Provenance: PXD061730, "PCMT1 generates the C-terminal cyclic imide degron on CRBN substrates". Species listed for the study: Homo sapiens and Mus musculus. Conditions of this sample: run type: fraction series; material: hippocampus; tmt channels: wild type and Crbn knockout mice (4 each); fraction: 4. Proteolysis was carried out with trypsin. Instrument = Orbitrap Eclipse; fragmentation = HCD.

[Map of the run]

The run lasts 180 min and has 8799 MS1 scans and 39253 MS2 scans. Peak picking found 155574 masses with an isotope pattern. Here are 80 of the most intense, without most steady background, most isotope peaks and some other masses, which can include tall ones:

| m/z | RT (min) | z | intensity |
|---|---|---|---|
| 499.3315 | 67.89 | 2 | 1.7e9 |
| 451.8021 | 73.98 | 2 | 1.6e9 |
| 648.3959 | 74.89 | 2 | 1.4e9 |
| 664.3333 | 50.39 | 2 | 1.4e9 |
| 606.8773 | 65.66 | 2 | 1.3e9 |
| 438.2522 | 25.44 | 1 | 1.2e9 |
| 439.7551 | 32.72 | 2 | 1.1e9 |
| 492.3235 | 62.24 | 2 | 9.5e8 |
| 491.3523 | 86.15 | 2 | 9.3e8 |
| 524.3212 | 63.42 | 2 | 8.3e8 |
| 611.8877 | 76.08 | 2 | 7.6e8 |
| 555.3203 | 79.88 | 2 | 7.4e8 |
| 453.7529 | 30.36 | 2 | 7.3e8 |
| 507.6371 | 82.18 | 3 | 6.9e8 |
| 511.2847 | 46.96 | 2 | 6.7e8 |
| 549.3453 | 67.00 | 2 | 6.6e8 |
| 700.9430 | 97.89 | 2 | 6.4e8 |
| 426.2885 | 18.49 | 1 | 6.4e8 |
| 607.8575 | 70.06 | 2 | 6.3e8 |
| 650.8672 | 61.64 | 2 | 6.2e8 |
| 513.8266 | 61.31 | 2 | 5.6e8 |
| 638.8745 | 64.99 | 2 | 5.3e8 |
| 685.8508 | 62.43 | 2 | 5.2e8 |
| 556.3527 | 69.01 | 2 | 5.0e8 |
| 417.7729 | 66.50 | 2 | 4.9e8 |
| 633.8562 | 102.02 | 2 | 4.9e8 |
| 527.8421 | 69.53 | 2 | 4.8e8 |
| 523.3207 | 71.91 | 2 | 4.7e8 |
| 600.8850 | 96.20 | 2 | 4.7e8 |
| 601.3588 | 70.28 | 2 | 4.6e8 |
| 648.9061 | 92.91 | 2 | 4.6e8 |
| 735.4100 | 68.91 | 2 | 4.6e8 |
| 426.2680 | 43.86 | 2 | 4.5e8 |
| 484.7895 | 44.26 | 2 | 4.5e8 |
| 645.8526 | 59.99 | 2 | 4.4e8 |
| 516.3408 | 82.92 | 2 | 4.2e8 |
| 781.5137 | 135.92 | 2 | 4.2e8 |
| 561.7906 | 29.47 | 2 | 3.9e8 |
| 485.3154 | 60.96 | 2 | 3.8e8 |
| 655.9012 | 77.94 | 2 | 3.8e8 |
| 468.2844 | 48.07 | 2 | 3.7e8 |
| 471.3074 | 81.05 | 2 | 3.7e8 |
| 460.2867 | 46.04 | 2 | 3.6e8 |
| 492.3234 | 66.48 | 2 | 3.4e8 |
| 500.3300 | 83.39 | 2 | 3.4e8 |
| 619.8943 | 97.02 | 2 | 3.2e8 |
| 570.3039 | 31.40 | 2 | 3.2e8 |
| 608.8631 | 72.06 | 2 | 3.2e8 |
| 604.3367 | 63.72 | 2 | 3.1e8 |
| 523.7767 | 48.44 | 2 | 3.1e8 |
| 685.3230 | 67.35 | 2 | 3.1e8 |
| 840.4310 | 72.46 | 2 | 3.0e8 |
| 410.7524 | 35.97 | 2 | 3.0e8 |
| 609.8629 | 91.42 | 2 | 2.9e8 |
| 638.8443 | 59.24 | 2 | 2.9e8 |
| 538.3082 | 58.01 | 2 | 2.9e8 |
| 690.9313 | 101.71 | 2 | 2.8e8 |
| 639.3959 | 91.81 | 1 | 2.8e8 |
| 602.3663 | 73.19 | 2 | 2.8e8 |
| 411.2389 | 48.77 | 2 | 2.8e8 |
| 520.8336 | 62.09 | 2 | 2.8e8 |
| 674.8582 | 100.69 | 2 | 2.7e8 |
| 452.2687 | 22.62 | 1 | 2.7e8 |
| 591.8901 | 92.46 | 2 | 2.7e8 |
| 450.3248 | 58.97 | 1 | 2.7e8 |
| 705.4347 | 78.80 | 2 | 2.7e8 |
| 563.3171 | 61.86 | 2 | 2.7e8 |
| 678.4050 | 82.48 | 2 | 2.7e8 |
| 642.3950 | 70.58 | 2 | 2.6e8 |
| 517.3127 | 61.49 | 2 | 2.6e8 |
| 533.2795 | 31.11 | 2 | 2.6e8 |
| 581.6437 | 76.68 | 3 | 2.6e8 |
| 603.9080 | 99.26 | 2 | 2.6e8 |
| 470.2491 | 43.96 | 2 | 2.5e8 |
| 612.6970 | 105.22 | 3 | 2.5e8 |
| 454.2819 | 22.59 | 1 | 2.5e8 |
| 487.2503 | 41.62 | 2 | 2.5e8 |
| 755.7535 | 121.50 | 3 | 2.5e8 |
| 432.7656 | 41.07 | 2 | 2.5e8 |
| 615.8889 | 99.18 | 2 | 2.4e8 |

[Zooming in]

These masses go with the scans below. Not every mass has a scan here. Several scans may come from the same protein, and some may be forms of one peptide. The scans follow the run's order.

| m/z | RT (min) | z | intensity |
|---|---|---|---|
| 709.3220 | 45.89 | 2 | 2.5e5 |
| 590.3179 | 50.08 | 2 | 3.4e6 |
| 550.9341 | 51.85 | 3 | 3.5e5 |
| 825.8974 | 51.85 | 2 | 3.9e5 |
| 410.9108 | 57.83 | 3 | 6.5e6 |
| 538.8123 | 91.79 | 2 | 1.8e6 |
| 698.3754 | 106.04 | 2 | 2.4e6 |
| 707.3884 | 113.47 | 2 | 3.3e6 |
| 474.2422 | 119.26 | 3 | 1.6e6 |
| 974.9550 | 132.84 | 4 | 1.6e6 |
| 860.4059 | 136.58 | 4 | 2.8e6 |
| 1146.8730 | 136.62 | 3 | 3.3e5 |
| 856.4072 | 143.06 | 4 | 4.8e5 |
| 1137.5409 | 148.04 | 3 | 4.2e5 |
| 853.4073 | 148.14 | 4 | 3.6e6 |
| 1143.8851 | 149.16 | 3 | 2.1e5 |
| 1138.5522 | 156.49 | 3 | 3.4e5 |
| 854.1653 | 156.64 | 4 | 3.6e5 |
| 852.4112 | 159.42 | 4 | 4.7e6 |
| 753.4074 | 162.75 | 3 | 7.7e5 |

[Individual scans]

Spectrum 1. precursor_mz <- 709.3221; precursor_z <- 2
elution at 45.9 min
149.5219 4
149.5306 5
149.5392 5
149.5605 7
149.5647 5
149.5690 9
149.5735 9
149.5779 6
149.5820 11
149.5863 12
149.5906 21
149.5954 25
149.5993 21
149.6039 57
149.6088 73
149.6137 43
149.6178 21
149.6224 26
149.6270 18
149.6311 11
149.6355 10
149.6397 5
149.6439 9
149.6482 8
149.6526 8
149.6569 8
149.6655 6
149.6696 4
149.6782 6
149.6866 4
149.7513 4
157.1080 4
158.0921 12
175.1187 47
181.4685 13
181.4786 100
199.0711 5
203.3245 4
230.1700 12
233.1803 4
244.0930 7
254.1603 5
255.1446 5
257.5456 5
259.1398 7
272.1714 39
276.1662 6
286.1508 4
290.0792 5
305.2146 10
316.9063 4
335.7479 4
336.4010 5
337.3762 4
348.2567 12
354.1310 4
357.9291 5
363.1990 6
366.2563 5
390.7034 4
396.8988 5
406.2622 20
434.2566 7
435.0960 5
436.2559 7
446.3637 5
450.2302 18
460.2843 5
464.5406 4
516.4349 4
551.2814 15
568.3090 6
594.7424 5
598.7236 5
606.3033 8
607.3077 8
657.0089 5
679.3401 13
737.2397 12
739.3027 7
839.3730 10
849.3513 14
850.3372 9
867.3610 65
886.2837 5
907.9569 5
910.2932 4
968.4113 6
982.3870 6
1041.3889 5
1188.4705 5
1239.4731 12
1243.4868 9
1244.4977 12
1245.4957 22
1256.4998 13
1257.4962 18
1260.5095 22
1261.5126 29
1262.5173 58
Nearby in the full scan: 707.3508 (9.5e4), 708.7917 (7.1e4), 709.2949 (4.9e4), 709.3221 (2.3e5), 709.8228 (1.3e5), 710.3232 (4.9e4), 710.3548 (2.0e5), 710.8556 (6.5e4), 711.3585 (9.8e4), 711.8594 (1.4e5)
Proposed peptide: [+304.2071]-MDQC[+57.0215]ESSTR
Posterior probability: 0.99
From: Amyloid beta precursor like protein 1 (Aplp1, Q03157)
Peak identities: 175.1187 y1 +R; 276.1662 y2 +T; 363.1990 y3 +S; 450.2302 y4 +S; 739.3027 y6 +C[+57.0215]E; 867.3610 y7 +Q; 982.3870 y8 +D; 436.2559 b1 +[+304.2071]-M; 551.2814 b2 +D; 679.3401 b3 +Q; 839.3730 b4 +C[+57.0215]; 968.4113 b5 +E; 157.1080 y1-18; 158.0921 y1-17; 259.1398 y2-17; 849.3513 y7-18; 850.3372 y7-17; 305.2146 intact tag

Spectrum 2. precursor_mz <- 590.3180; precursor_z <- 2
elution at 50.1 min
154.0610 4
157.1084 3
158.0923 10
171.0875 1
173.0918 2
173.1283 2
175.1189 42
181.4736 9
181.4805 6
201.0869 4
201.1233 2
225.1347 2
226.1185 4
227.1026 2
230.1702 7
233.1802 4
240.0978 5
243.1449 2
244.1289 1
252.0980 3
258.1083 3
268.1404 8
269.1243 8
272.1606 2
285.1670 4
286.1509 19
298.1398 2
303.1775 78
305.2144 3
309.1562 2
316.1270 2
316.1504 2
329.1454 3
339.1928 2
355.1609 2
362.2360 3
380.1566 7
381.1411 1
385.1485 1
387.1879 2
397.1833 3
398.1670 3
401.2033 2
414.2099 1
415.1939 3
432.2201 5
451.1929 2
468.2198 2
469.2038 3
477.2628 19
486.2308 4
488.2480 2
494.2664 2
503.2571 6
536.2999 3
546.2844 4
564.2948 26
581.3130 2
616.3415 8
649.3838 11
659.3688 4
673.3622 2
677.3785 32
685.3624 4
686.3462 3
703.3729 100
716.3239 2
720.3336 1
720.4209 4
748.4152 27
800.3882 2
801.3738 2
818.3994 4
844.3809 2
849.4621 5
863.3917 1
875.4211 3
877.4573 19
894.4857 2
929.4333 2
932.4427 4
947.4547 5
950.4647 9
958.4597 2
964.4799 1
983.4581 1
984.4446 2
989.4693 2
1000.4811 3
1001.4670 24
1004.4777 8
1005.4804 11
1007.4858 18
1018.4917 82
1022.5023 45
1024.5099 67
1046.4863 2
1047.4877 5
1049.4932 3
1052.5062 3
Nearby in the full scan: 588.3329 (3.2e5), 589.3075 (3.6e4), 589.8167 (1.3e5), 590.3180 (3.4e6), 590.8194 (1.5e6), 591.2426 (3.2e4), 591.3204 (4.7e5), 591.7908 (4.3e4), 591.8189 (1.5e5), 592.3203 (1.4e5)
Proposed peptide: [+304.2071]-GN[+0.9840]SLAEQR
Posterior probability: 0.99
From: TOM1-like protein 2 (Tom1l2, Q5SRX1)
Peak identities: 175.1189 y1 +R; 303.1775 y2 +Q; 432.2201 y3 +E; 503.2571 y4 +A; 616.3415 y5 +L; 703.3729 y6 +S; 818.3994 y7 +N[+0.9840]; 362.2360 b1 +[+304.2071]-G; 477.2628 b2 +N[+0.9840]; 564.2948 b3 +S; 677.3785 b4 +L; 748.4152 b5 +A; 877.4573 b6 +E; 157.1084 y1-18; 158.0923 y1-17; 285.1670 y2-18; 286.1509 y2-17; 414.2099 y3-18; 415.1939 y3-17; 486.2308 y4-17; 685.3624 y6-18; 686.3462 y6-17; 800.3882 y7-18; 801.3738 y7-17; 546.2844 b3-18; 659.3688 b4-18; 536.2999 a3; 649.3838 a4; 720.4209 a5; 849.4621 a6; 581.3130 p-18(2+); 173.0918 int AE-28; 173.1283 int SL-28; 201.0869 int AE; 201.1233 int SL; 240.0978 int EQ-18; 258.1083 int EQ; 272.1606 int SLA; 298.1398 int N[+0.9840]SL-18; 316.1504 int N[+0.9840]SL; 329.1454 int AEQ; 387.1879 int N[+0.9840]SLA; 401.2033 int SLAE; 305.2144 intact tag

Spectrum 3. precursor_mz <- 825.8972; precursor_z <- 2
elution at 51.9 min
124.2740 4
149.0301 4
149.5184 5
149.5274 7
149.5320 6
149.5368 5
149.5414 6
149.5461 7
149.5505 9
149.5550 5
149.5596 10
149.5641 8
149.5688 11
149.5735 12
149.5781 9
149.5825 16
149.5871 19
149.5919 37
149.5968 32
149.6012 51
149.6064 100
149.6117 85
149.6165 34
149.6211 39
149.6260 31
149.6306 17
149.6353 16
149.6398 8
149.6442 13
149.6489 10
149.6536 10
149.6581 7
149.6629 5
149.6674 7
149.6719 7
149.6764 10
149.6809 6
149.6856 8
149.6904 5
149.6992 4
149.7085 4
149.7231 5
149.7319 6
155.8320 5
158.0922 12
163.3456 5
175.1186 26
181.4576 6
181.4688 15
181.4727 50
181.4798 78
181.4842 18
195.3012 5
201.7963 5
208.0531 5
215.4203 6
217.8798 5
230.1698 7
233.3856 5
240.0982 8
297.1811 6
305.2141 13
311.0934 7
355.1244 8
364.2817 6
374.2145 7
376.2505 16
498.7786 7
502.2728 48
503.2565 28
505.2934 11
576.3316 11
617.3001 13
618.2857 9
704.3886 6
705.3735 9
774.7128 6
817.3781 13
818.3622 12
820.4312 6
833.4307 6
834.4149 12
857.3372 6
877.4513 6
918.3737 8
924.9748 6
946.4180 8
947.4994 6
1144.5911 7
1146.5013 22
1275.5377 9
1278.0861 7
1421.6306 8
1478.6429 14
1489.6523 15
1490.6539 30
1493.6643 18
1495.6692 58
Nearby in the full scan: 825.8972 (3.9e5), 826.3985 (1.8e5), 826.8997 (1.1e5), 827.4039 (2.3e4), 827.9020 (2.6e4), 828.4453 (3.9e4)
Proposed peptide: [+304.2071]-AEAQ[+0.9840]EAEDQQAR
Posterior probability: 0.90
From: ProSAAS (Pcsk1n, Q9QXV0)
Peak identities: 175.1186 y1 +R; 374.2145 y3 +QA; 502.2728 y4 +Q; 617.3001 y5 +D; 817.3781 y7 +AE; 946.4180 y8 +E; 1146.5013 y10 +AQ[+0.9840]; 1275.5377 y11 +E; 376.2505 b1 +[+304.2071]-A; 505.2934 b2 +E; 576.3316 b3 +A; 705.3735 b4 +Q[+0.9840]; 834.4149 b5 +E; 158.0922 y1-17; 305.2141 intact tag

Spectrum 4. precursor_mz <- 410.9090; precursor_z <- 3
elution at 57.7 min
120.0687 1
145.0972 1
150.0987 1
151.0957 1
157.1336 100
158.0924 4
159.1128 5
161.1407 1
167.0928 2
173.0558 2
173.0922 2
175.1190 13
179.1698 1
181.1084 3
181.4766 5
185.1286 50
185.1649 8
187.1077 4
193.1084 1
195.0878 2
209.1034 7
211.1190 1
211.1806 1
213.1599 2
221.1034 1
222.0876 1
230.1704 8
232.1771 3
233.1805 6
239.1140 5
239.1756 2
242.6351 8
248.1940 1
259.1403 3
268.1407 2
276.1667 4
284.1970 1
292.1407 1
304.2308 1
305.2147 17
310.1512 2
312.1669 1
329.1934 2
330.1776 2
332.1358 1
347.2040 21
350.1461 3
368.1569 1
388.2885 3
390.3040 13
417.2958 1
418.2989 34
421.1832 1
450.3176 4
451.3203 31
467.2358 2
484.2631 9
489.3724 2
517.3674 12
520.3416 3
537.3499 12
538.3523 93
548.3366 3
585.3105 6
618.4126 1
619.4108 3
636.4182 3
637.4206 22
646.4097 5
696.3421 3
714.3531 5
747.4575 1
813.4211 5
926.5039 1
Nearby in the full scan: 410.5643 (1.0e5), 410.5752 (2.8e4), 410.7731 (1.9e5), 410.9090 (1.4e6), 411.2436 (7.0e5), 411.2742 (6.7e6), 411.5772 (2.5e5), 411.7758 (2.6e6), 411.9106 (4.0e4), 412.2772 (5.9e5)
Proposed peptide: [+304.2071]-LVETHATR
Posterior probability: 0.99
From: Amyloid beta precursor like protein 1 (Aplp1, Q03157)
Peak identities: 175.1190 y1 +R; 276.1667 y2 +T; 347.2040 y3 +A; 484.2631 y4 +H; 242.6351 y4(2+); 585.3105 y5 +T; 714.3531 y6 +E; 813.4211 y7 +V; 418.2989 b1 +[+304.2071]-L; 517.3674 b2 +V; 646.4097 b3 +E; 747.4575 b4 +T; 158.0924 y1-17; 259.1403 y2-17; 329.1934 y3-18; 330.1776 y3-17; 467.2358 y4-17; 696.3421 y6-18; 390.3040 a1; 489.3724 a2; 618.4126 a3; 292.1407 int THA-18; 310.1512 int THA; 350.1461 int ETH-18; 368.1569 int ETH; 305.2147 intact tag

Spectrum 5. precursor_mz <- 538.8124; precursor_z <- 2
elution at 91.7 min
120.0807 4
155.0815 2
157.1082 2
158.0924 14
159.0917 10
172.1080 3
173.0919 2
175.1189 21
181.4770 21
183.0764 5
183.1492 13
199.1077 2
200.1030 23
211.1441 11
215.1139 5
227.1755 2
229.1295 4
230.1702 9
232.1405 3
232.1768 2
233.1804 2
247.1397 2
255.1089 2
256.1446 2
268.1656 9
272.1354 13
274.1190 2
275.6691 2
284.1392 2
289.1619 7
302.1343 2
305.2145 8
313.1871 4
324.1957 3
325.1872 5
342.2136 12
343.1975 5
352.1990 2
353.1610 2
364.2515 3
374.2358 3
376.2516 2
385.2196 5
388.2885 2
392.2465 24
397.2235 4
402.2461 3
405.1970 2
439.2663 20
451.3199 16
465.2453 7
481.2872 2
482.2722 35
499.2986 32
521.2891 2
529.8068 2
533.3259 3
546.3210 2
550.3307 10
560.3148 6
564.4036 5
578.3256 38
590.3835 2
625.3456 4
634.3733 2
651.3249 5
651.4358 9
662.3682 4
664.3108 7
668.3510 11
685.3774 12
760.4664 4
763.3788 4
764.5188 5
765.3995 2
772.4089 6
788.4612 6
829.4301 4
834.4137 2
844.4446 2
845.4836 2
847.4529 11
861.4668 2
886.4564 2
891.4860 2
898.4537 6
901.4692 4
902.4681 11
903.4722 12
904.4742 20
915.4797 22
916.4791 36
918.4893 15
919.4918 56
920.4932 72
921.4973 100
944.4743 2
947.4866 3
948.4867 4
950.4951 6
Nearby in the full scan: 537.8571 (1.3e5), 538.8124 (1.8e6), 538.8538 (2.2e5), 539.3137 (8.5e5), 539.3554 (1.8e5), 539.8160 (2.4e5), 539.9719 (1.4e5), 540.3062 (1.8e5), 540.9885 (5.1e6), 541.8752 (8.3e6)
Proposed peptide: [+304.2071]-SWPLGGR
Posterior probability: 0.99
From: Amyloid beta precursor like protein 1 (Aplp1, Q03157)
Peak identities: 175.1189 y1 +R; 232.1405 y2 +G; 289.1619 y3 +G; 402.2461 y4 +L; 499.2986 y5 +P; 685.3774 y6 +W; 392.2465 b1 +[+304.2071]-S; 578.3256 b2 +W; 788.4612 b4 +PL; 845.4836 b5 +G; 157.1082 y1-18; 158.0924 y1-17; 215.1139 y2-17; 272.1354 y3-17; 385.2196 y4-17; 482.2722 y5-17; 668.3510 y6-17; 560.3148 b2-18; 364.2515 a1; 550.3307 a2; 760.4664 a4; 529.8068 p-18(2+); 268.1656 int PLG; 325.1872 int PLGG; 397.2235 int WPL; 159.0917 immonium W; 305.2145 intact tag

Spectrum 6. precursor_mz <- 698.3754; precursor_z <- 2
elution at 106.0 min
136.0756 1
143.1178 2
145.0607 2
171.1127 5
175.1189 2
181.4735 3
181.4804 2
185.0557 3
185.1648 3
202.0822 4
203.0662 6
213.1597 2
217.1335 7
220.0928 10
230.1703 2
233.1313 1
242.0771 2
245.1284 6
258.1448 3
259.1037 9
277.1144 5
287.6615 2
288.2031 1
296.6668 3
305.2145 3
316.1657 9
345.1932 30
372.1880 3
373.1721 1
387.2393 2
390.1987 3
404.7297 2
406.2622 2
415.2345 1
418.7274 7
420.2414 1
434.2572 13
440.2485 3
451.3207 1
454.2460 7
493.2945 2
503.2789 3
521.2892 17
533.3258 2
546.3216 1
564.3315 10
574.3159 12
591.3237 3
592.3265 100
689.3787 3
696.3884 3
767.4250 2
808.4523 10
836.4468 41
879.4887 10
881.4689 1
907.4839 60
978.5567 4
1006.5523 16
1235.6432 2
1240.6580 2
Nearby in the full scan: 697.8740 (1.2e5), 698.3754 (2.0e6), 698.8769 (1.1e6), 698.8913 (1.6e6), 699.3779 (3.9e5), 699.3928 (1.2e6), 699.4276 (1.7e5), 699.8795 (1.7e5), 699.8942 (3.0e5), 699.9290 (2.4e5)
Proposed peptide: [+304.2071]-ESAPFAVIGSN
Posterior probability: 0.99
From: Septin-5 (Septin5, Q9Z2Q6)
Peak identities: 220.0928 y2 +SN; 277.1144 y3 +G; 390.1987 y4 +I; 434.2572 b1 +[+304.2071]-E; 521.2892 b2 +S; 592.3265 b3 +A; 689.3787 b4 +P; 836.4468 b5 +F; 907.4839 b6 +A; 1006.5523 b7 +V; 202.0822 y2-18; 203.0662 y2-17; 259.1037 y3-18; 372.1880 y4-18; 373.1721 y4-17; 503.2789 b2-18; 574.3159 b3-18; 406.2622 a1; 493.2945 a2; 564.3315 a3; 808.4523 a5; 879.4887 a6; 978.5567 a7; 143.1178 int AV-28; 145.0607 int GS; 171.1127 int AV; 185.1648 int VI-28; 213.1597 int VI; 217.1335 int PF-28; 245.1284 int PF; 258.1448 int IGS; 316.1657 int APF; 415.2345 int PFAV; 305.2145 intact tag

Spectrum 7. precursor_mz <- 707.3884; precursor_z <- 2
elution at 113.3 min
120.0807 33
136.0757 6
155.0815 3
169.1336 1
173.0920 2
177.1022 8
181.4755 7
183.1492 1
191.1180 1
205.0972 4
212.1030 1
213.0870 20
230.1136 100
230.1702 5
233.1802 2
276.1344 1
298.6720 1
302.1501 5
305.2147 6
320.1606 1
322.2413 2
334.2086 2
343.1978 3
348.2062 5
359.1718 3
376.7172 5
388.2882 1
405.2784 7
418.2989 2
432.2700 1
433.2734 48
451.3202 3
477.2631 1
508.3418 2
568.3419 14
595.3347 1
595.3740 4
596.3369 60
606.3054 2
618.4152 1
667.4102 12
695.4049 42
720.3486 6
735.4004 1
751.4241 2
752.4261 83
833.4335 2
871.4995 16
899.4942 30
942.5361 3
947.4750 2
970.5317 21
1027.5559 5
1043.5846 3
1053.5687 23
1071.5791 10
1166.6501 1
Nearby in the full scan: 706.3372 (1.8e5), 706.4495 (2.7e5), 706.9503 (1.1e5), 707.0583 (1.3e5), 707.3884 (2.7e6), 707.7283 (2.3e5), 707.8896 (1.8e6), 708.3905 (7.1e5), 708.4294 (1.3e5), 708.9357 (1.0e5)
Proposed peptide: [+304.2071]-QYVGFATLPN
Posterior probability: 0.99
From: Septin-5 (Septin5, Q9Z2Q6)
Peak identities: 230.1136 y2 +PN; 343.1978 y3 +L; 433.2734 b1 +[+304.2071]-Q; 596.3369 b2 +Y; 695.4049 b3 +V; 752.4261 b4 +G; 899.4942 b5 +F; 970.5317 b6 +A; 1071.5791 b7 +T; 212.1030 y2-18; 213.0870 y2-17; 735.4004 b4-17; 1053.5687 b7-18; 1166.6501 b8-18; 405.2784 a1; 568.3419 a2; 667.4102 a3; 871.4995 a5; 942.5361 a6; 1043.5846 a7; 155.0815 int AT-18; 173.0920 int AT; 177.1022 int GF-28; 205.0972 int GF; 276.1344 int GFA; 320.1606 int YVG; 120.0807 immonium F; 136.0757 immonium Y; 305.2147 intact tag

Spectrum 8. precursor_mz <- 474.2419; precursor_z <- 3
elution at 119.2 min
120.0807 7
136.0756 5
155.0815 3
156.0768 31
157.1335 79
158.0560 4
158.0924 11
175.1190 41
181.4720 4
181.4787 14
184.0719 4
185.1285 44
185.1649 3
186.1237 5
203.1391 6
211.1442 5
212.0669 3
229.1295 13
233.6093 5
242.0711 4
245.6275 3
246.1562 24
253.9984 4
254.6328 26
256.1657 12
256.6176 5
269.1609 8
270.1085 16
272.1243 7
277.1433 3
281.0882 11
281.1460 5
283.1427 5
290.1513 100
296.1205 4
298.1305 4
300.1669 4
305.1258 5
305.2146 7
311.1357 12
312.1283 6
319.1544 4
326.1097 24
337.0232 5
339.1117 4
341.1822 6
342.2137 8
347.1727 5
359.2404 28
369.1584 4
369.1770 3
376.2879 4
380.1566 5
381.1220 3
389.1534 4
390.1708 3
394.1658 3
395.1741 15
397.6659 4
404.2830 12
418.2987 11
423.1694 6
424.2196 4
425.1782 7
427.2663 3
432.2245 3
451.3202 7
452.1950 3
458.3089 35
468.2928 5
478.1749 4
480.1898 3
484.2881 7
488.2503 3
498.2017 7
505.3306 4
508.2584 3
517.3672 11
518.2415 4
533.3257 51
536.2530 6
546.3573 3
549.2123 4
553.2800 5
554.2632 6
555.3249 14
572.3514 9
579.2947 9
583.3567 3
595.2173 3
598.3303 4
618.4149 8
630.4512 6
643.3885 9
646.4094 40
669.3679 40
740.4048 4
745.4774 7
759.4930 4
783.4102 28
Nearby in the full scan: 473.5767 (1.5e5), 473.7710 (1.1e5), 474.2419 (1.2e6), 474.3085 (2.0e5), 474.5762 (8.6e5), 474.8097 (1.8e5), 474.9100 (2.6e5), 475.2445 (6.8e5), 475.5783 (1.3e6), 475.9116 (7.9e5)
Proposed peptide: no reliable match

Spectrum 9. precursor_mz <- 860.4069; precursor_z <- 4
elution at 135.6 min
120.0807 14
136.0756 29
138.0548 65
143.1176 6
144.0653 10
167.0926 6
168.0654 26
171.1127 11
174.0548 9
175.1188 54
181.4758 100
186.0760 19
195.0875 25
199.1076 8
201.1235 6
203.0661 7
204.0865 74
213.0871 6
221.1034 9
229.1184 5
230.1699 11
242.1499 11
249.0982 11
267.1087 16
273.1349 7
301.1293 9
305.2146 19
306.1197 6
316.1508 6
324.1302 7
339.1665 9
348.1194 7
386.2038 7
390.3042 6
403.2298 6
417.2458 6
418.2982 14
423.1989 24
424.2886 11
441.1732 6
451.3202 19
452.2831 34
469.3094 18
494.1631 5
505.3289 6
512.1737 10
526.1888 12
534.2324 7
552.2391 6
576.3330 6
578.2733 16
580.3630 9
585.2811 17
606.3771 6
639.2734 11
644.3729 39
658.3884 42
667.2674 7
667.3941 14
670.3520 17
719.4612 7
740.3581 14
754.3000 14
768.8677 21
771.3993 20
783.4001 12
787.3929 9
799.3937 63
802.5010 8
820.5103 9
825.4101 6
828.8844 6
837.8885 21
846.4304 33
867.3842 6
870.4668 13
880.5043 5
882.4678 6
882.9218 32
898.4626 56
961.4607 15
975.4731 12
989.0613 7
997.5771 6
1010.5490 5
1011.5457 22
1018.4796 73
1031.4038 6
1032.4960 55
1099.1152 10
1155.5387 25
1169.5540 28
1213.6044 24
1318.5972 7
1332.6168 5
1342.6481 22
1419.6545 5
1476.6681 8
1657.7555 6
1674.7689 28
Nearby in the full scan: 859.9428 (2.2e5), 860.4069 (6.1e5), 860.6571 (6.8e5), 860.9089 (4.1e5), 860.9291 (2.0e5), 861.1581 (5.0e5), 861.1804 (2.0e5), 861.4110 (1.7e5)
Proposed peptide: [+304.2071]-FW[+31.9898]EVISDEHGIDPTGTYHGDSDLQLDR
Posterior probability: 0.90
From: Tubulin beta-5 chain (Tubb5, P99024)
Peak identities: 175.1188 y1 +R; 403.2298 y3 +LD; 644.3729 y5 +LQ; 846.4304 y7 +SD; 961.4607 y8 +D; 1018.4796 y9 +G; 1155.5387 y10 +H; 578.2733 y10(2+); 1318.5972 y11 +Y; 1419.6545 y12 +T; 1476.6681 y13 +G; 1674.7689 y15 +PT; 837.8885 y15(2+); 452.2831 b1 +[+304.2071]-F; 670.3520 b2 +W[+31.9898]; 799.3937 b3 +E; 898.4626 b4 +V; 1011.5457 b5 +I; 1213.6044 b7 +SD; 1342.6481 b8 +E; 740.3581 b9(2+) +H; 768.8677 b10(2+) +G; 825.4101 b11(2+) +I; 882.9218 b12(2+) +D; 386.2038 y3-17; 1657.7555 y15-17; 828.8844 y15-18(2+); 424.2886 a1; 771.3993 a3; 870.4668 a4; 143.1176 int GI-28; 167.0926 int HG-28; 171.1127 int GI; 195.0875 int HG; 199.1076 int PT; 201.1235 int IS; 203.0661 int SD; 213.0871 int DP; 229.1184 int EV; 242.1499 int LQ; 249.0982 int EH-18; 267.1087 int EH; 273.1349 int YH-28; 301.1293 int YH; 306.1197 int EHG-18; 316.1508 int ISD; 324.1302 int EHG; 348.1194 int W[+31.9898]E; 423.1989 int HGID; 120.0807 immonium F; 136.0756 immonium Y; 305.2146 intact tag

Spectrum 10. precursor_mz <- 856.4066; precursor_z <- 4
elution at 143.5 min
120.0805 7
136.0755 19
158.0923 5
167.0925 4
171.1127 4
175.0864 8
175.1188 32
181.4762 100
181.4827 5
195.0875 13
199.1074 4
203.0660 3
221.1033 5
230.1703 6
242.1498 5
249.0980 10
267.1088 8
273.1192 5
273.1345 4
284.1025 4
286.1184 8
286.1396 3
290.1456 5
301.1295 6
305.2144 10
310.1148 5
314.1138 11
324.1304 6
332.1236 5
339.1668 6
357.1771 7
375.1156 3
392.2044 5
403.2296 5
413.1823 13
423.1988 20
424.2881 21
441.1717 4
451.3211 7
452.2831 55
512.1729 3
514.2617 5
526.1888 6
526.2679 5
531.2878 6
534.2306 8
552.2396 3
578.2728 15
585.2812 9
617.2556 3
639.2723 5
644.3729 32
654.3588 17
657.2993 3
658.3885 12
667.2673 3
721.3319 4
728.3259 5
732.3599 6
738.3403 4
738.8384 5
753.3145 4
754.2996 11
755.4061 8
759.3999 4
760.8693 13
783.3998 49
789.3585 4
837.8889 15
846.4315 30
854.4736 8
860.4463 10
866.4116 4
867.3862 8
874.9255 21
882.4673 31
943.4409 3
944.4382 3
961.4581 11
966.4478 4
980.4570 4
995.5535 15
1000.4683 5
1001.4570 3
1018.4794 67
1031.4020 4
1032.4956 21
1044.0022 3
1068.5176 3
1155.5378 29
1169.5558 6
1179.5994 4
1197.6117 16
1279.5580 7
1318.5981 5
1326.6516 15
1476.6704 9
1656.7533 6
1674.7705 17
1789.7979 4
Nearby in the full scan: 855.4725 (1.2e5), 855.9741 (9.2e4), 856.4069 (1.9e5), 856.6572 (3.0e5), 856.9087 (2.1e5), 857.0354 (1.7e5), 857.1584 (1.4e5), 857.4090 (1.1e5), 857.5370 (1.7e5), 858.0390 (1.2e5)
Against scan 9, this peptide measures about 16.00 Da lighter. Shared peaks include that scan's y8, y9, y10, y10(2+), y11, y13, y15 and y15(2+). Moved by the same mass: scan 9's b2 to 654.3588, b3 to 783.3998, b4 to 882.4673, b5 to 995.5535, b7 to 1197.6117.
Proposed peptide: [+304.2071]-FW[+15.9949]EVISDEHGIDPTGTYHGDSDLQLDR
Posterior probability: 0.90
From: Tubulin beta-5 chain (Tubb5, P99024)
Peak identities: 175.1188 y1 +R; 290.1456 y2 +D; 403.2296 y3 +L; 531.2878 y4 +Q; 644.3729 y5 +L; 759.3999 y6 +D; 846.4315 y7 +S; 961.4581 y8 +D; 1018.4794 y9 +G; 1155.5378 y10 +H; 578.2728 y10(2+); 1318.5981 y11 +Y; 1476.6704 y13 +GT; 738.8384 y13(2+); 789.3585 y14(2+) +T; 1674.7705 y15 +P; 837.8889 y15(2+); 1789.7979 y16 +D; 980.4570 y18(2+) +GI; 452.2831 b1 +[+304.2071]-F; 654.3588 b2 +W[+15.9949]; 783.3998 b3 +E; 882.4673 b4 +V; 995.5535 b5 +I; 1197.6117 b7 +SD; 1326.6516 b8 +E; 732.3599 b9(2+) +H; 760.8693 b10(2+) +G; 874.9255 b12(2+) +ID; 158.0923 y1-17; 273.1192 y2-17; 514.2617 y4-17; 943.4409 y8-18; 944.4382 y8-17; 1000.4683 y9-18; 1001.4570 y9-17; 1656.7533 y15-18; 1179.5994 b7-18; 1044.0022 b16-18(2+); 424.2881 a1; 755.4061 a3; 854.4736 a4; 167.0925 int HG-28; 171.1127 int GI; 195.0875 int HG; 199.1074 int PT; 203.0660 int SD; 242.1498 int LQ; 249.0980 int EH-18; 267.1088 int EH; 273.1345 int YH-28; 286.1396 int GID; 301.1295 int YH; 310.1148 int HGD; 314.1138 int W[+15.9949]E-18; 324.1304 int EHG; 332.1236 int W[+15.9949]E; 357.1771 int DLQ; 375.1156 int GDSD; 423.1988 int HGID; 657.2993 int PTGTYH; 120.0805 immonium F; 136.0755 immonium Y; 305.2144 intact tag

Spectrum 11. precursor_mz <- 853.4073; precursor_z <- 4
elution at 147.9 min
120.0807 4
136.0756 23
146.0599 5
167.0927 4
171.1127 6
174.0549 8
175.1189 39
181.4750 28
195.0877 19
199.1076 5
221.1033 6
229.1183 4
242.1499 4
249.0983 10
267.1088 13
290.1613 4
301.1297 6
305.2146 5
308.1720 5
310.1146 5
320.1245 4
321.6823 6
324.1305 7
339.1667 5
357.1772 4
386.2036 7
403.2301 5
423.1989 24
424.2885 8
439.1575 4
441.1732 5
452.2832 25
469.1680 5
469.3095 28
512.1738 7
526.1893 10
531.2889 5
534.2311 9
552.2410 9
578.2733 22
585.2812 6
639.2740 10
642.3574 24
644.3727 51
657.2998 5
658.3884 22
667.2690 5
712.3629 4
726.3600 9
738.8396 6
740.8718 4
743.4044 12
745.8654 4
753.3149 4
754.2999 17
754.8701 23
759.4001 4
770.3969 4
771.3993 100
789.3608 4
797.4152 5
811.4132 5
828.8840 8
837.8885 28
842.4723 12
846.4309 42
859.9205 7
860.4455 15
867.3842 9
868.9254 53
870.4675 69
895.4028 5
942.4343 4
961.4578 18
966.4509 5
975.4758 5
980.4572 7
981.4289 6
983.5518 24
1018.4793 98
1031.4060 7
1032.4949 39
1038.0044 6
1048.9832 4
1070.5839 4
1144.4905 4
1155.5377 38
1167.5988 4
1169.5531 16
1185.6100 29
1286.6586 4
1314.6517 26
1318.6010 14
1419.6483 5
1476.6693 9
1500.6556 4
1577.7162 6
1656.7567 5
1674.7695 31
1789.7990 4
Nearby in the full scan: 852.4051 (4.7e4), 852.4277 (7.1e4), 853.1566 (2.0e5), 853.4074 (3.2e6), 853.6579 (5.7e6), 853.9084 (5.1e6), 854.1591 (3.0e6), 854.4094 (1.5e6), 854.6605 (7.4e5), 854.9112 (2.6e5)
Relative to scan 10, the neutral mass is about 12.00 Da lighter. Recurring here: scan 10's y11, y13, y13(2+), y14(2+), y15, y15(2+), y16 and y18(2+). Shifted by that mass: that scan's b2 to 642.3574, b3 to 771.3993, b4 to 870.4675, b5 to 983.5518, b7 to 1185.6100.
Proposed peptide: [+304.2071]-FW[+3.9949]EVISDEHGIDPTGTYHGDSDLQLDR
Posterior probability: 0.90
From: Tubulin beta-5 chain (Tubb5, P99024)
Peak identities: 175.1189 y1 +R; 403.2301 y3 +LD; 531.2889 y4 +Q; 644.3727 y5 +L; 759.4001 y6 +D; 846.4309 y7 +S; 961.4578 y8 +D; 1018.4793 y9 +G; 1155.5377 y10 +H; 578.2733 y10(2+); 1318.6010 y11 +Y; 1419.6483 y12 +T; 1476.6693 y13 +G; 738.8396 y13(2+); 1577.7162 y14 +T; 789.3608 y14(2+); 1674.7695 y15 +P; 837.8885 y15(2+); 1789.7990 y16 +D; 895.4028 y16(2+); 980.4572 y18(2+) +GI; 1048.9832 y19(2+) +H; 452.2832 b1 +[+304.2071]-F; 642.3574 b2 +W[+3.9949]; 771.3993 b3 +E; 870.4675 b4 +V; 983.5518 b5 +I; 1070.5839 b6 +S; 1185.6100 b7 +D; 1314.6517 b8 +E; 726.3600 b9(2+) +H; 754.8701 b10(2+) +G; 811.4132 b11(2+) +I; 868.9254 b12(2+) +D; 386.2036 y3-17; 1656.7567 y15-18; 828.8840 y15-18(2+); 1167.5988 b7-18; 745.8654 b10-18(2+); 859.9205 b12-18(2+); 1038.0044 b16-18(2+); 424.2885 a1; 743.4044 a3; 842.4723 a4; 1286.6586 a8; 167.0927 int HG-28; 171.1127 int GI; 195.0877 int HG; 199.1076 int PT; 229.1183 int EV; 242.1499 int LQ; 249.0983 int EH-18; 267.1088 int EH; 301.1297 int YH; 308.1720 int HGI; 310.1146 int HGD; 320.1245 int W[+3.9949]E; 324.1305 int EHG; 357.1772 int DLQ; 423.1989 int HGID; 439.1575 int DEHG; 469.1680 int SDEH; 657.2998 int PTGTYH; 120.0807 immonium F; 136.0756 immonium Y; 305.2146 intact tag

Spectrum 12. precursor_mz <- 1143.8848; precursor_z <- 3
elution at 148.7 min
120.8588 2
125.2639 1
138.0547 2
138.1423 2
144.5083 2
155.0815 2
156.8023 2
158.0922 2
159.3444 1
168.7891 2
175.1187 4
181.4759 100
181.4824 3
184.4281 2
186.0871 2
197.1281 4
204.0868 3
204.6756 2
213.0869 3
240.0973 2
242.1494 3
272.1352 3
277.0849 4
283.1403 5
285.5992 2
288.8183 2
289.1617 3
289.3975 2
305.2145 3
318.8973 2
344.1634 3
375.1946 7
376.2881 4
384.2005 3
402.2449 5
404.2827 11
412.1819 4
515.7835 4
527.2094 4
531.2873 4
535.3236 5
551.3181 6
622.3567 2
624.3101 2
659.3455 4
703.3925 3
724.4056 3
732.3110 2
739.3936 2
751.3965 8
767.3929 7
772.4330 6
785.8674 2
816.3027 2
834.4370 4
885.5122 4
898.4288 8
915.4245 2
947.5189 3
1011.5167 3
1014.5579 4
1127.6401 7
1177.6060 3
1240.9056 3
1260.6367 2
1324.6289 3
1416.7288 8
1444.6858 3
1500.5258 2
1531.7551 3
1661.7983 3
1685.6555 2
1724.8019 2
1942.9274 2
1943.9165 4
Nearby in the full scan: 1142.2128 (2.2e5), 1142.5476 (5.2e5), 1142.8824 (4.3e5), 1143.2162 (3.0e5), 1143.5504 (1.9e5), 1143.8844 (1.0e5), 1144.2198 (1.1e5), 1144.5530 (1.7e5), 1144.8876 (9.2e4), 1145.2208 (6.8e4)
Proposed peptide: [+304.2071]-VMSEM[+15.9949]LTEM[+15.9949]VPGQEDSSDLELLQELNR
Posterior probability: 0.75
Other possibilities: [+304.2071]-VM[+15.9949]SEMLTEM[+15.9949]VPGQEDSSDLELLQELNR 0.20
From: TOM1-like protein 2 (Tom1l2, Q5SRX1)
Peak identities for the leading candidate: 175.1187 y1 +R; 289.1617 y2 +N; 402.2449 y3 +L; 531.2873 y4 +E; 659.3455 y5 +Q; 772.4330 y6 +L; 885.5122 y7 +L; 1014.5579 y8 +E; 1127.6401 y9 +L; 1416.7288 y12 +SSD; 1531.7551 y13 +D; 1942.9274 y17; 404.2827 b1 +[+304.2071]-V; 535.3236 b2 +M; 622.3567 b3 +S; 751.3965 b4 +E; 898.4288 b5 +M[+15.9949]; 1011.5167 b6 +L; 158.0922 y1-17; 272.1352 y2-17; 834.4370 b5-64; 947.5189 b6-64; 1177.6060 b8-64; 376.2881 a1; 283.1403 int PGQ; 344.1634 int M[+15.9949]VP; 412.1819 int PGQE; 527.2094 int PGQED; 305.2145 intact tag; 1943.9165 y17 M+1

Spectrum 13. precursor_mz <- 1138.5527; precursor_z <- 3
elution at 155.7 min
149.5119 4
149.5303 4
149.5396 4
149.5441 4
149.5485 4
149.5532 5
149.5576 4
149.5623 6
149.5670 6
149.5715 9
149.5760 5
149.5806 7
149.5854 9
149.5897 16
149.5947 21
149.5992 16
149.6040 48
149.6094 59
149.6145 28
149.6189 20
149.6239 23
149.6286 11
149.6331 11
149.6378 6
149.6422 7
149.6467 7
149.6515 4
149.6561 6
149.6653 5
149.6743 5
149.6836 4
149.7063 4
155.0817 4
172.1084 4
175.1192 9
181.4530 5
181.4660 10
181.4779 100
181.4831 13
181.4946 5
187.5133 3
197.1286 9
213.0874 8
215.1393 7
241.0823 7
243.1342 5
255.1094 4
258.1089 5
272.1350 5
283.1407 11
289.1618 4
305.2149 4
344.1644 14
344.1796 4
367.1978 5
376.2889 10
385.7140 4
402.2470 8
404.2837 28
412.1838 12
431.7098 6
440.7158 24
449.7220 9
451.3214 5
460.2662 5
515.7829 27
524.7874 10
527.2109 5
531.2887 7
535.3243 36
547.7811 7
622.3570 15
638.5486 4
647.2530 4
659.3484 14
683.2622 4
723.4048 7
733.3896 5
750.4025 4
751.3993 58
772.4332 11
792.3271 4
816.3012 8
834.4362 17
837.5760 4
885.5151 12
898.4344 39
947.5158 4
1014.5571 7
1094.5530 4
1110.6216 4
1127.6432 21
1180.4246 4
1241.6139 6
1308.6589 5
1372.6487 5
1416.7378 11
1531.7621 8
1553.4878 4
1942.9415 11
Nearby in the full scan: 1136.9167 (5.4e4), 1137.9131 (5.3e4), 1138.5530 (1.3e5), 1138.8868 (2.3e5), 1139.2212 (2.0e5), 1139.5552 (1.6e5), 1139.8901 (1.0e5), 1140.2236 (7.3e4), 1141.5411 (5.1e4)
Proposed peptide: [+304.2071]-VMSEM[+15.9949]LTEMVPGQEDSSDLELLQELNR
Posterior probability: 0.99
From: TOM1-like protein 2 (Tom1l2, Q5SRX1)
Peak identities: 175.1192 y1 +R; 289.1618 y2 +N; 402.2470 y3 +L; 531.2887 y4 +E; 659.3484 y5 +Q; 772.4332 y6 +L; 885.5151 y7 +L; 1014.5571 y8 +E; 1127.6432 y9 +L; 1416.7378 y12 +SSD; 1531.7621 y13 +D; 1942.9415 y17; 404.2837 b1 +[+304.2071]-V; 535.3243 b2 +M; 622.3570 b3 +S; 751.3993 b4 +E; 898.4344 b5 +M[+15.9949]; 1241.6139 b8 +LTE; 1372.6487 b9 +M; 272.1350 y2-17; 1110.6216 y9-17; 733.3896 b4-18; 834.4362 b5-64; 947.5158 b6-64; 1094.5530 b7-18; 1308.6589 b9-64; 376.2889 a1; 723.4048 a4; 283.1407 int PGQ; 344.1796 int LTE; 412.1838 int PGQE; 527.2109 int PGQED; 305.2149 intact tag

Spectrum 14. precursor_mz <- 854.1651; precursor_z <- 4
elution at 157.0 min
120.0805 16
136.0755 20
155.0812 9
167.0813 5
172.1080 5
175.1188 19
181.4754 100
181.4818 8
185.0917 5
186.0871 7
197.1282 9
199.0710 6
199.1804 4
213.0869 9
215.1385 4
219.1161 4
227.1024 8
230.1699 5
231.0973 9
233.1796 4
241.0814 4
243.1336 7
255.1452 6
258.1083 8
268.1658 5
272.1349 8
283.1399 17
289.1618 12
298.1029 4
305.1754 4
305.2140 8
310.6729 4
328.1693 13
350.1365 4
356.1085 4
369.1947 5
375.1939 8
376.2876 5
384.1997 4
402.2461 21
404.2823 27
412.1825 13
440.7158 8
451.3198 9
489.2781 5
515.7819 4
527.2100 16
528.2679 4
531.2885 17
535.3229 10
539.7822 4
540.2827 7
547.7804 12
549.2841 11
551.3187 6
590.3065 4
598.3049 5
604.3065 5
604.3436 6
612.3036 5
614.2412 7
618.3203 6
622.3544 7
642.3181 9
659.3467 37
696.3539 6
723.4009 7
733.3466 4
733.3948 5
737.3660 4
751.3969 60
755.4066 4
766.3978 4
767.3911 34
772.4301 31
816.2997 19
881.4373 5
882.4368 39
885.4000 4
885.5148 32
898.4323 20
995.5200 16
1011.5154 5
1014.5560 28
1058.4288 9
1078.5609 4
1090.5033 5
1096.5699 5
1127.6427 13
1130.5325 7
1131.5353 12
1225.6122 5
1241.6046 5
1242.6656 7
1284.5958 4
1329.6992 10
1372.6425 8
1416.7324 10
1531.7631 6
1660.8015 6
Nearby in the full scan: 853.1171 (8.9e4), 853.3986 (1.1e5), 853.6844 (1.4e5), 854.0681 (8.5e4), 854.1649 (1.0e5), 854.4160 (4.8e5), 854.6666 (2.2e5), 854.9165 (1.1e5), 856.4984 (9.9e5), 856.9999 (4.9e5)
Same neutral mass as scan 13, at another charge. A modification may sit on another residue here, which would move the fragments between the two sites. Recurring here: scan 13's y4, y5, y6, y7, y8, y9, y12 and y13.
Proposed peptide: [+304.2071]-VMSEMLTEM[+15.9949]VPGQEDSSDLELLQELNR
Posterior probability: 0.99
From: TOM1-like protein 2 (Tom1l2, Q5SRX1)
Peak identities: 175.1188 y1 +R; 289.1618 y2 +N; 402.2461 y3 +L; 531.2885 y4 +E; 659.3467 y5 +Q; 772.4301 y6 +L; 885.5148 y7 +L; 1014.5560 y8 +E; 1127.6427 y9 +L; 1242.6656 y10 +D; 1329.6992 y11 +S; 1416.7324 y12 +S; 1531.7631 y13 +D; 1660.8015 y14 +E; 404.2823 b1 +[+304.2071]-V; 535.3229 b2 +M; 622.3544 b3 +S; 751.3969 b4 +E; 882.4368 b5 +M; 995.5200 b6 +L; 1096.5699 b7 +T; 1225.6122 b8 +E; 1372.6425 b9 +M[+15.9949]; 272.1349 y2-17; 642.3181 y5-17; 755.4066 y6-17; 604.3436 b3-18; 1078.5609 b7-18; 376.2876 a1; 723.4009 a4; 155.0812 int PG; 186.0871 int GQ; 197.1282 int VP; 213.0869 int TE-18; 215.1385 int LT; 231.0973 int TE; 243.1336 int LE; 258.1083 int QE; 283.1399 int PGQ; 412.1825 int PGQE; 527.2100 int PGQED; 614.2412 int PGQEDS; 305.2140 intact tag

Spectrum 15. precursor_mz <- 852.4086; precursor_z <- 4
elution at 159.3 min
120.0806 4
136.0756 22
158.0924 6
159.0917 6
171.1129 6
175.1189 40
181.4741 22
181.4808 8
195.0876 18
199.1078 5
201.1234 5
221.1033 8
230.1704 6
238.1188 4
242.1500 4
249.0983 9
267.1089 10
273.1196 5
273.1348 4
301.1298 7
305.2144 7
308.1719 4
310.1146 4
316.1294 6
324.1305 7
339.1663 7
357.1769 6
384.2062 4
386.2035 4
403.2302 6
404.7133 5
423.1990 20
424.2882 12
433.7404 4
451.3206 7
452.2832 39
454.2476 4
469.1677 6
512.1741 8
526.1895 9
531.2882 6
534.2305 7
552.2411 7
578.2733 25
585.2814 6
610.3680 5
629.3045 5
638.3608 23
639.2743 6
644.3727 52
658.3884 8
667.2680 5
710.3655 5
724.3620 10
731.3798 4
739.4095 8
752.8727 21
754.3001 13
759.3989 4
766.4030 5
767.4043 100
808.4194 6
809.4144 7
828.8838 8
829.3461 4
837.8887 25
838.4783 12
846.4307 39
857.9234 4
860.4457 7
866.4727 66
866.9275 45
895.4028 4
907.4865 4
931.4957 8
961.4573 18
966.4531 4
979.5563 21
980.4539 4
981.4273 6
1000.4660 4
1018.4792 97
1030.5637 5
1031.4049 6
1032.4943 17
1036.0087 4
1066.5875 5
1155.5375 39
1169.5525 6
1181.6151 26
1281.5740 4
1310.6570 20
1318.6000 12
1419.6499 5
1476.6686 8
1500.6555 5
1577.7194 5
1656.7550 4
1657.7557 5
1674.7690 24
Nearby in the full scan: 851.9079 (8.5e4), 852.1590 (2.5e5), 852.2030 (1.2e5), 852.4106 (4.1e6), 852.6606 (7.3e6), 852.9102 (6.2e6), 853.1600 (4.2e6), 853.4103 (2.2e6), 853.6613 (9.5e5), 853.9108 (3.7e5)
Relative to scan 11, the neutral mass is about 3.99 Da lighter. The peaks in common include scan 11's y11, y12, y13, y14, y15, y15(2+), y16(2+) and y18(2+). Shifted by that mass: that scan's b2 to 638.3608, b3 to 767.4043, b4 to 866.4727, b5 to 979.5563, b6 to 1066.5875.
Proposed peptide: [+304.2071]-FWEVISDEHGIDPTGTYHGDSDLQLDR
Posterior probability: 0.99
From: Tubulin beta-5 chain (Tubb5, P99024)
Peak identities: 175.1189 y1 +R; 403.2302 y3 +LD; 531.2882 y4 +Q; 644.3727 y5 +L; 759.3989 y6 +D; 846.4307 y7 +S; 961.4573 y8 +D; 1018.4792 y9 +G; 1155.5375 y10 +H; 578.2733 y10(2+); 1318.6000 y11 +Y; 1419.6499 y12 +T; 1476.6686 y13 +G; 1577.7194 y14 +T; 1674.7690 y15 +P; 837.8887 y15(2+); 895.4028 y16(2+) +D; 980.4539 y18(2+) +GI; 452.2832 b1 +[+304.2071]-F; 638.3608 b2 +W; 767.4043 b3 +E; 866.4727 b4 +V; 979.5563 b5 +I; 1066.5875 b6 +S; 1181.6151 b7 +D; 1310.6570 b8 +E; 724.3620 b9(2+) +H; 752.8727 b10(2+) +G; 809.4144 b11(2+) +I; 866.9275 b12(2+) +D; 158.0924 y1-17; 273.1196 y2-17; 386.2035 y3-17; 1000.4660 y9-18; 1656.7550 y15-18; 1657.7557 y15-17; 828.8838 y15-18(2+); 857.9234 b12-18(2+); 1036.0087 b16-18(2+); 424.2882 a1; 610.3680 a2; 739.4095 a3; 838.4783 a4; 171.1129 int GI; 195.0876 int HG; 199.1078 int PT; 201.1234 int IS; 242.1500 int LQ; 249.0983 int EH-18; 267.1089 int EH; 273.1348 int YH-28; 301.1298 int YH; 308.1719 int HGI; 310.1146 int HGD; 316.1294 int WE; 324.1305 int EHG; 357.1769 int DLQ; 423.1990 int HGID; 469.1677 int SDEH; 120.0806 immonium F; 136.0756 immonium Y; 159.0917 immonium W; 305.2144 intact tag
Looks chimeric with: [+304.2071]-M[+15.9949]GVEAVM[+15.9949]ALLEGTPDTPAC[+57.0215]VVSLSGNQAVR, 4+, precursor 852.93. Ions: 731.3798 y7; 808.4194 b5; 907.4865 b6; 931.4957 y9; 1030.5637 y10

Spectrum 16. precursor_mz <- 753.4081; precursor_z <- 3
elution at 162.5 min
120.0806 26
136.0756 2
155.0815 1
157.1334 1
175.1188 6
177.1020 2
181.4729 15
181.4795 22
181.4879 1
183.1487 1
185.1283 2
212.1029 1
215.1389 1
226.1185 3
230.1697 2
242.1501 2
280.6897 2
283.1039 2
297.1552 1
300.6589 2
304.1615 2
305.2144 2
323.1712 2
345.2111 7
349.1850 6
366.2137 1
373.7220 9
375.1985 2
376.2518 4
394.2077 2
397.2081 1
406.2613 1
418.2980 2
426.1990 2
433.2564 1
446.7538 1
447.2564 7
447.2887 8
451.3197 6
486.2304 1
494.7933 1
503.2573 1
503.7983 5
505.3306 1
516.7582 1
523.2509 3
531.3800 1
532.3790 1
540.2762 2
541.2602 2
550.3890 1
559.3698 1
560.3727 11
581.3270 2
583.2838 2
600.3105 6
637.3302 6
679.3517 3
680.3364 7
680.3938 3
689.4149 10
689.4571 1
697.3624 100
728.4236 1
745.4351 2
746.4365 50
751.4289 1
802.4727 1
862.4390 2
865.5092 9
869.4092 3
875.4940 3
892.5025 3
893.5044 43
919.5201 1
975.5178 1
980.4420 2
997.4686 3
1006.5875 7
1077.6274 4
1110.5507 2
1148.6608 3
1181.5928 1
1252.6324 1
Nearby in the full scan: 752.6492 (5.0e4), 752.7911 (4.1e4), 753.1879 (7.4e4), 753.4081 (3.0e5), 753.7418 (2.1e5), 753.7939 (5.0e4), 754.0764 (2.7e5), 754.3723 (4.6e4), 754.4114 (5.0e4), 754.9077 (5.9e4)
Proposed peptide: [+304.2071]-AALEGFLAALQGDPPQAER
Posterior probability: 0.99
From: Amyloid beta precursor like protein 1 (Aplp1, Q03157)
Peak identities: 175.1188 y1 +R; 304.1615 y2 +E; 375.1985 y3 +A; 503.2573 y4 +Q; 600.3105 y5 +P; 300.6589 y5(2+); 697.3624 y6 +P; 349.1850 y6(2+); 869.4092 y8 +GD; 997.4686 y9 +Q; 1110.5507 y10 +L; 1181.5928 y11 +A; 1252.6324 y12 +A; 376.2518 b1 +[+304.2071]-A; 447.2887 b2 +A; 560.3727 b3 +L; 689.4149 b4 +E; 746.4365 b5 +G; 893.5044 b6 +F; 1006.5875 b7 +L; 1077.6274 b8 +A; 1148.6608 b9 +A; 486.2304 y4-17; 583.2838 y5-17; 679.3517 y6-18; 680.3364 y6-17; 426.1990 y8-18(2+); 980.4420 y9-17; 728.4236 b5-18; 875.4940 b6-18; 532.3790 a3; 865.5092 a6; 157.1334 int AL-28; 185.1283 int AL; 226.1185 int PQ; 242.1501 int LQ; 297.1552 int PQA; 323.1712 int PPQ; 394.2077 int PPQA; 523.2509 int PPQAE; 120.0806 immonium F; 305.2144 intact tag

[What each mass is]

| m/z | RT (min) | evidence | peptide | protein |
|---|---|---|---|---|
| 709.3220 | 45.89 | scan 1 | [+304.2071]-MDQC[+57.0215]ESSTR | Aplp1 |
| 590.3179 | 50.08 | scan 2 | [+304.2071]-GN[+0.9840]SLAEQR | Tom1l2 |
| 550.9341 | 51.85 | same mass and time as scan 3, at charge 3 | [+304.2071]-AEAQ[+0.9840]EAEDQQAR | Pcsk1n |
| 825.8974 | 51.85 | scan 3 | [+304.2071]-AEAQ[+0.9840]EAEDQQAR | Pcsk1n |
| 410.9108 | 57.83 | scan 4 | [+304.2071]-LVETHATR | Aplp1 |
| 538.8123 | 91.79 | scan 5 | [+304.2071]-SWPLGGR | Aplp1 |
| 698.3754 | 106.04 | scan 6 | [+304.2071]-ESAPFAVIGSN | Septin5 |
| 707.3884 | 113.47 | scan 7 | [+304.2071]-QYVGFATLPN | Septin5 |
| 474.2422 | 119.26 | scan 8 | unknown | - |
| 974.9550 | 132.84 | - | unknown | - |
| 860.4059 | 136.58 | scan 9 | [+304.2071]-FW[+31.9898]EVISDEHGIDPTGTYHGDSDLQLDR | Tubb5 |
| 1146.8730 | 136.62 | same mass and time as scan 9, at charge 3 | [+304.2071]-FW[+31.9898]EVISDEHGIDPTGTYHGDSDLQLDR | Tubb5 |
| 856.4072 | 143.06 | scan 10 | [+304.2071]-FW[+15.9949]EVISDEHGIDPTGTYHGDSDLQLDR | Tubb5 |
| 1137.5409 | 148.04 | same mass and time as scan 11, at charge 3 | [+304.2071]-FW[+3.9949]EVISDEHGIDPTGTYHGDSDLQLDR | Tubb5 |
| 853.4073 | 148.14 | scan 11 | [+304.2071]-FW[+3.9949]EVISDEHGIDPTGTYHGDSDLQLDR | Tubb5 |
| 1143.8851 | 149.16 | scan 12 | [+304.2071]-VMSEM[+15.9949]LTEM[+15.9949]VPGQEDSSDLELLQELNR (site uncertain) | Tom1l2 |
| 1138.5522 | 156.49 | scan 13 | [+304.2071]-VMSEM[+15.9949]LTEMVPGQEDSSDLELLQELNR | Tom1l2 |
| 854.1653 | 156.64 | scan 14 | [+304.2071]-VMSEMLTEM[+15.9949]VPGQEDSSDLELLQELNR | Tom1l2 |
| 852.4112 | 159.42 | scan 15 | [+304.2071]-FWEVISDEHGIDPTGTYHGDSDLQLDR | Tubb5 |
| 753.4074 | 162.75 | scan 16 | [+304.2071]-AALEGFLAALQGDPPQAER | Aplp1 |

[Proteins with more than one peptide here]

- Scans 1, 4, 5 and 16: 4 peptides of Amyloid beta precursor like protein 1 (Aplp1, Q03157). These scans cover residues 164-172, 230-236, 376-383 and 394-412 of its 654 residues.
- Scans 2, 12, 13 and 14: 2 peptides of TOM1-like protein 2 (Tom1l2, Q5SRX1). These scans cover residues 237-263 and 392-399 of its 507 residues.
- Scans 6 and 7: 2 peptides of Septin-5 (Septin5, Q9Z2Q6). These scans cover residues 23-32 and 240-250 of its 369 residues.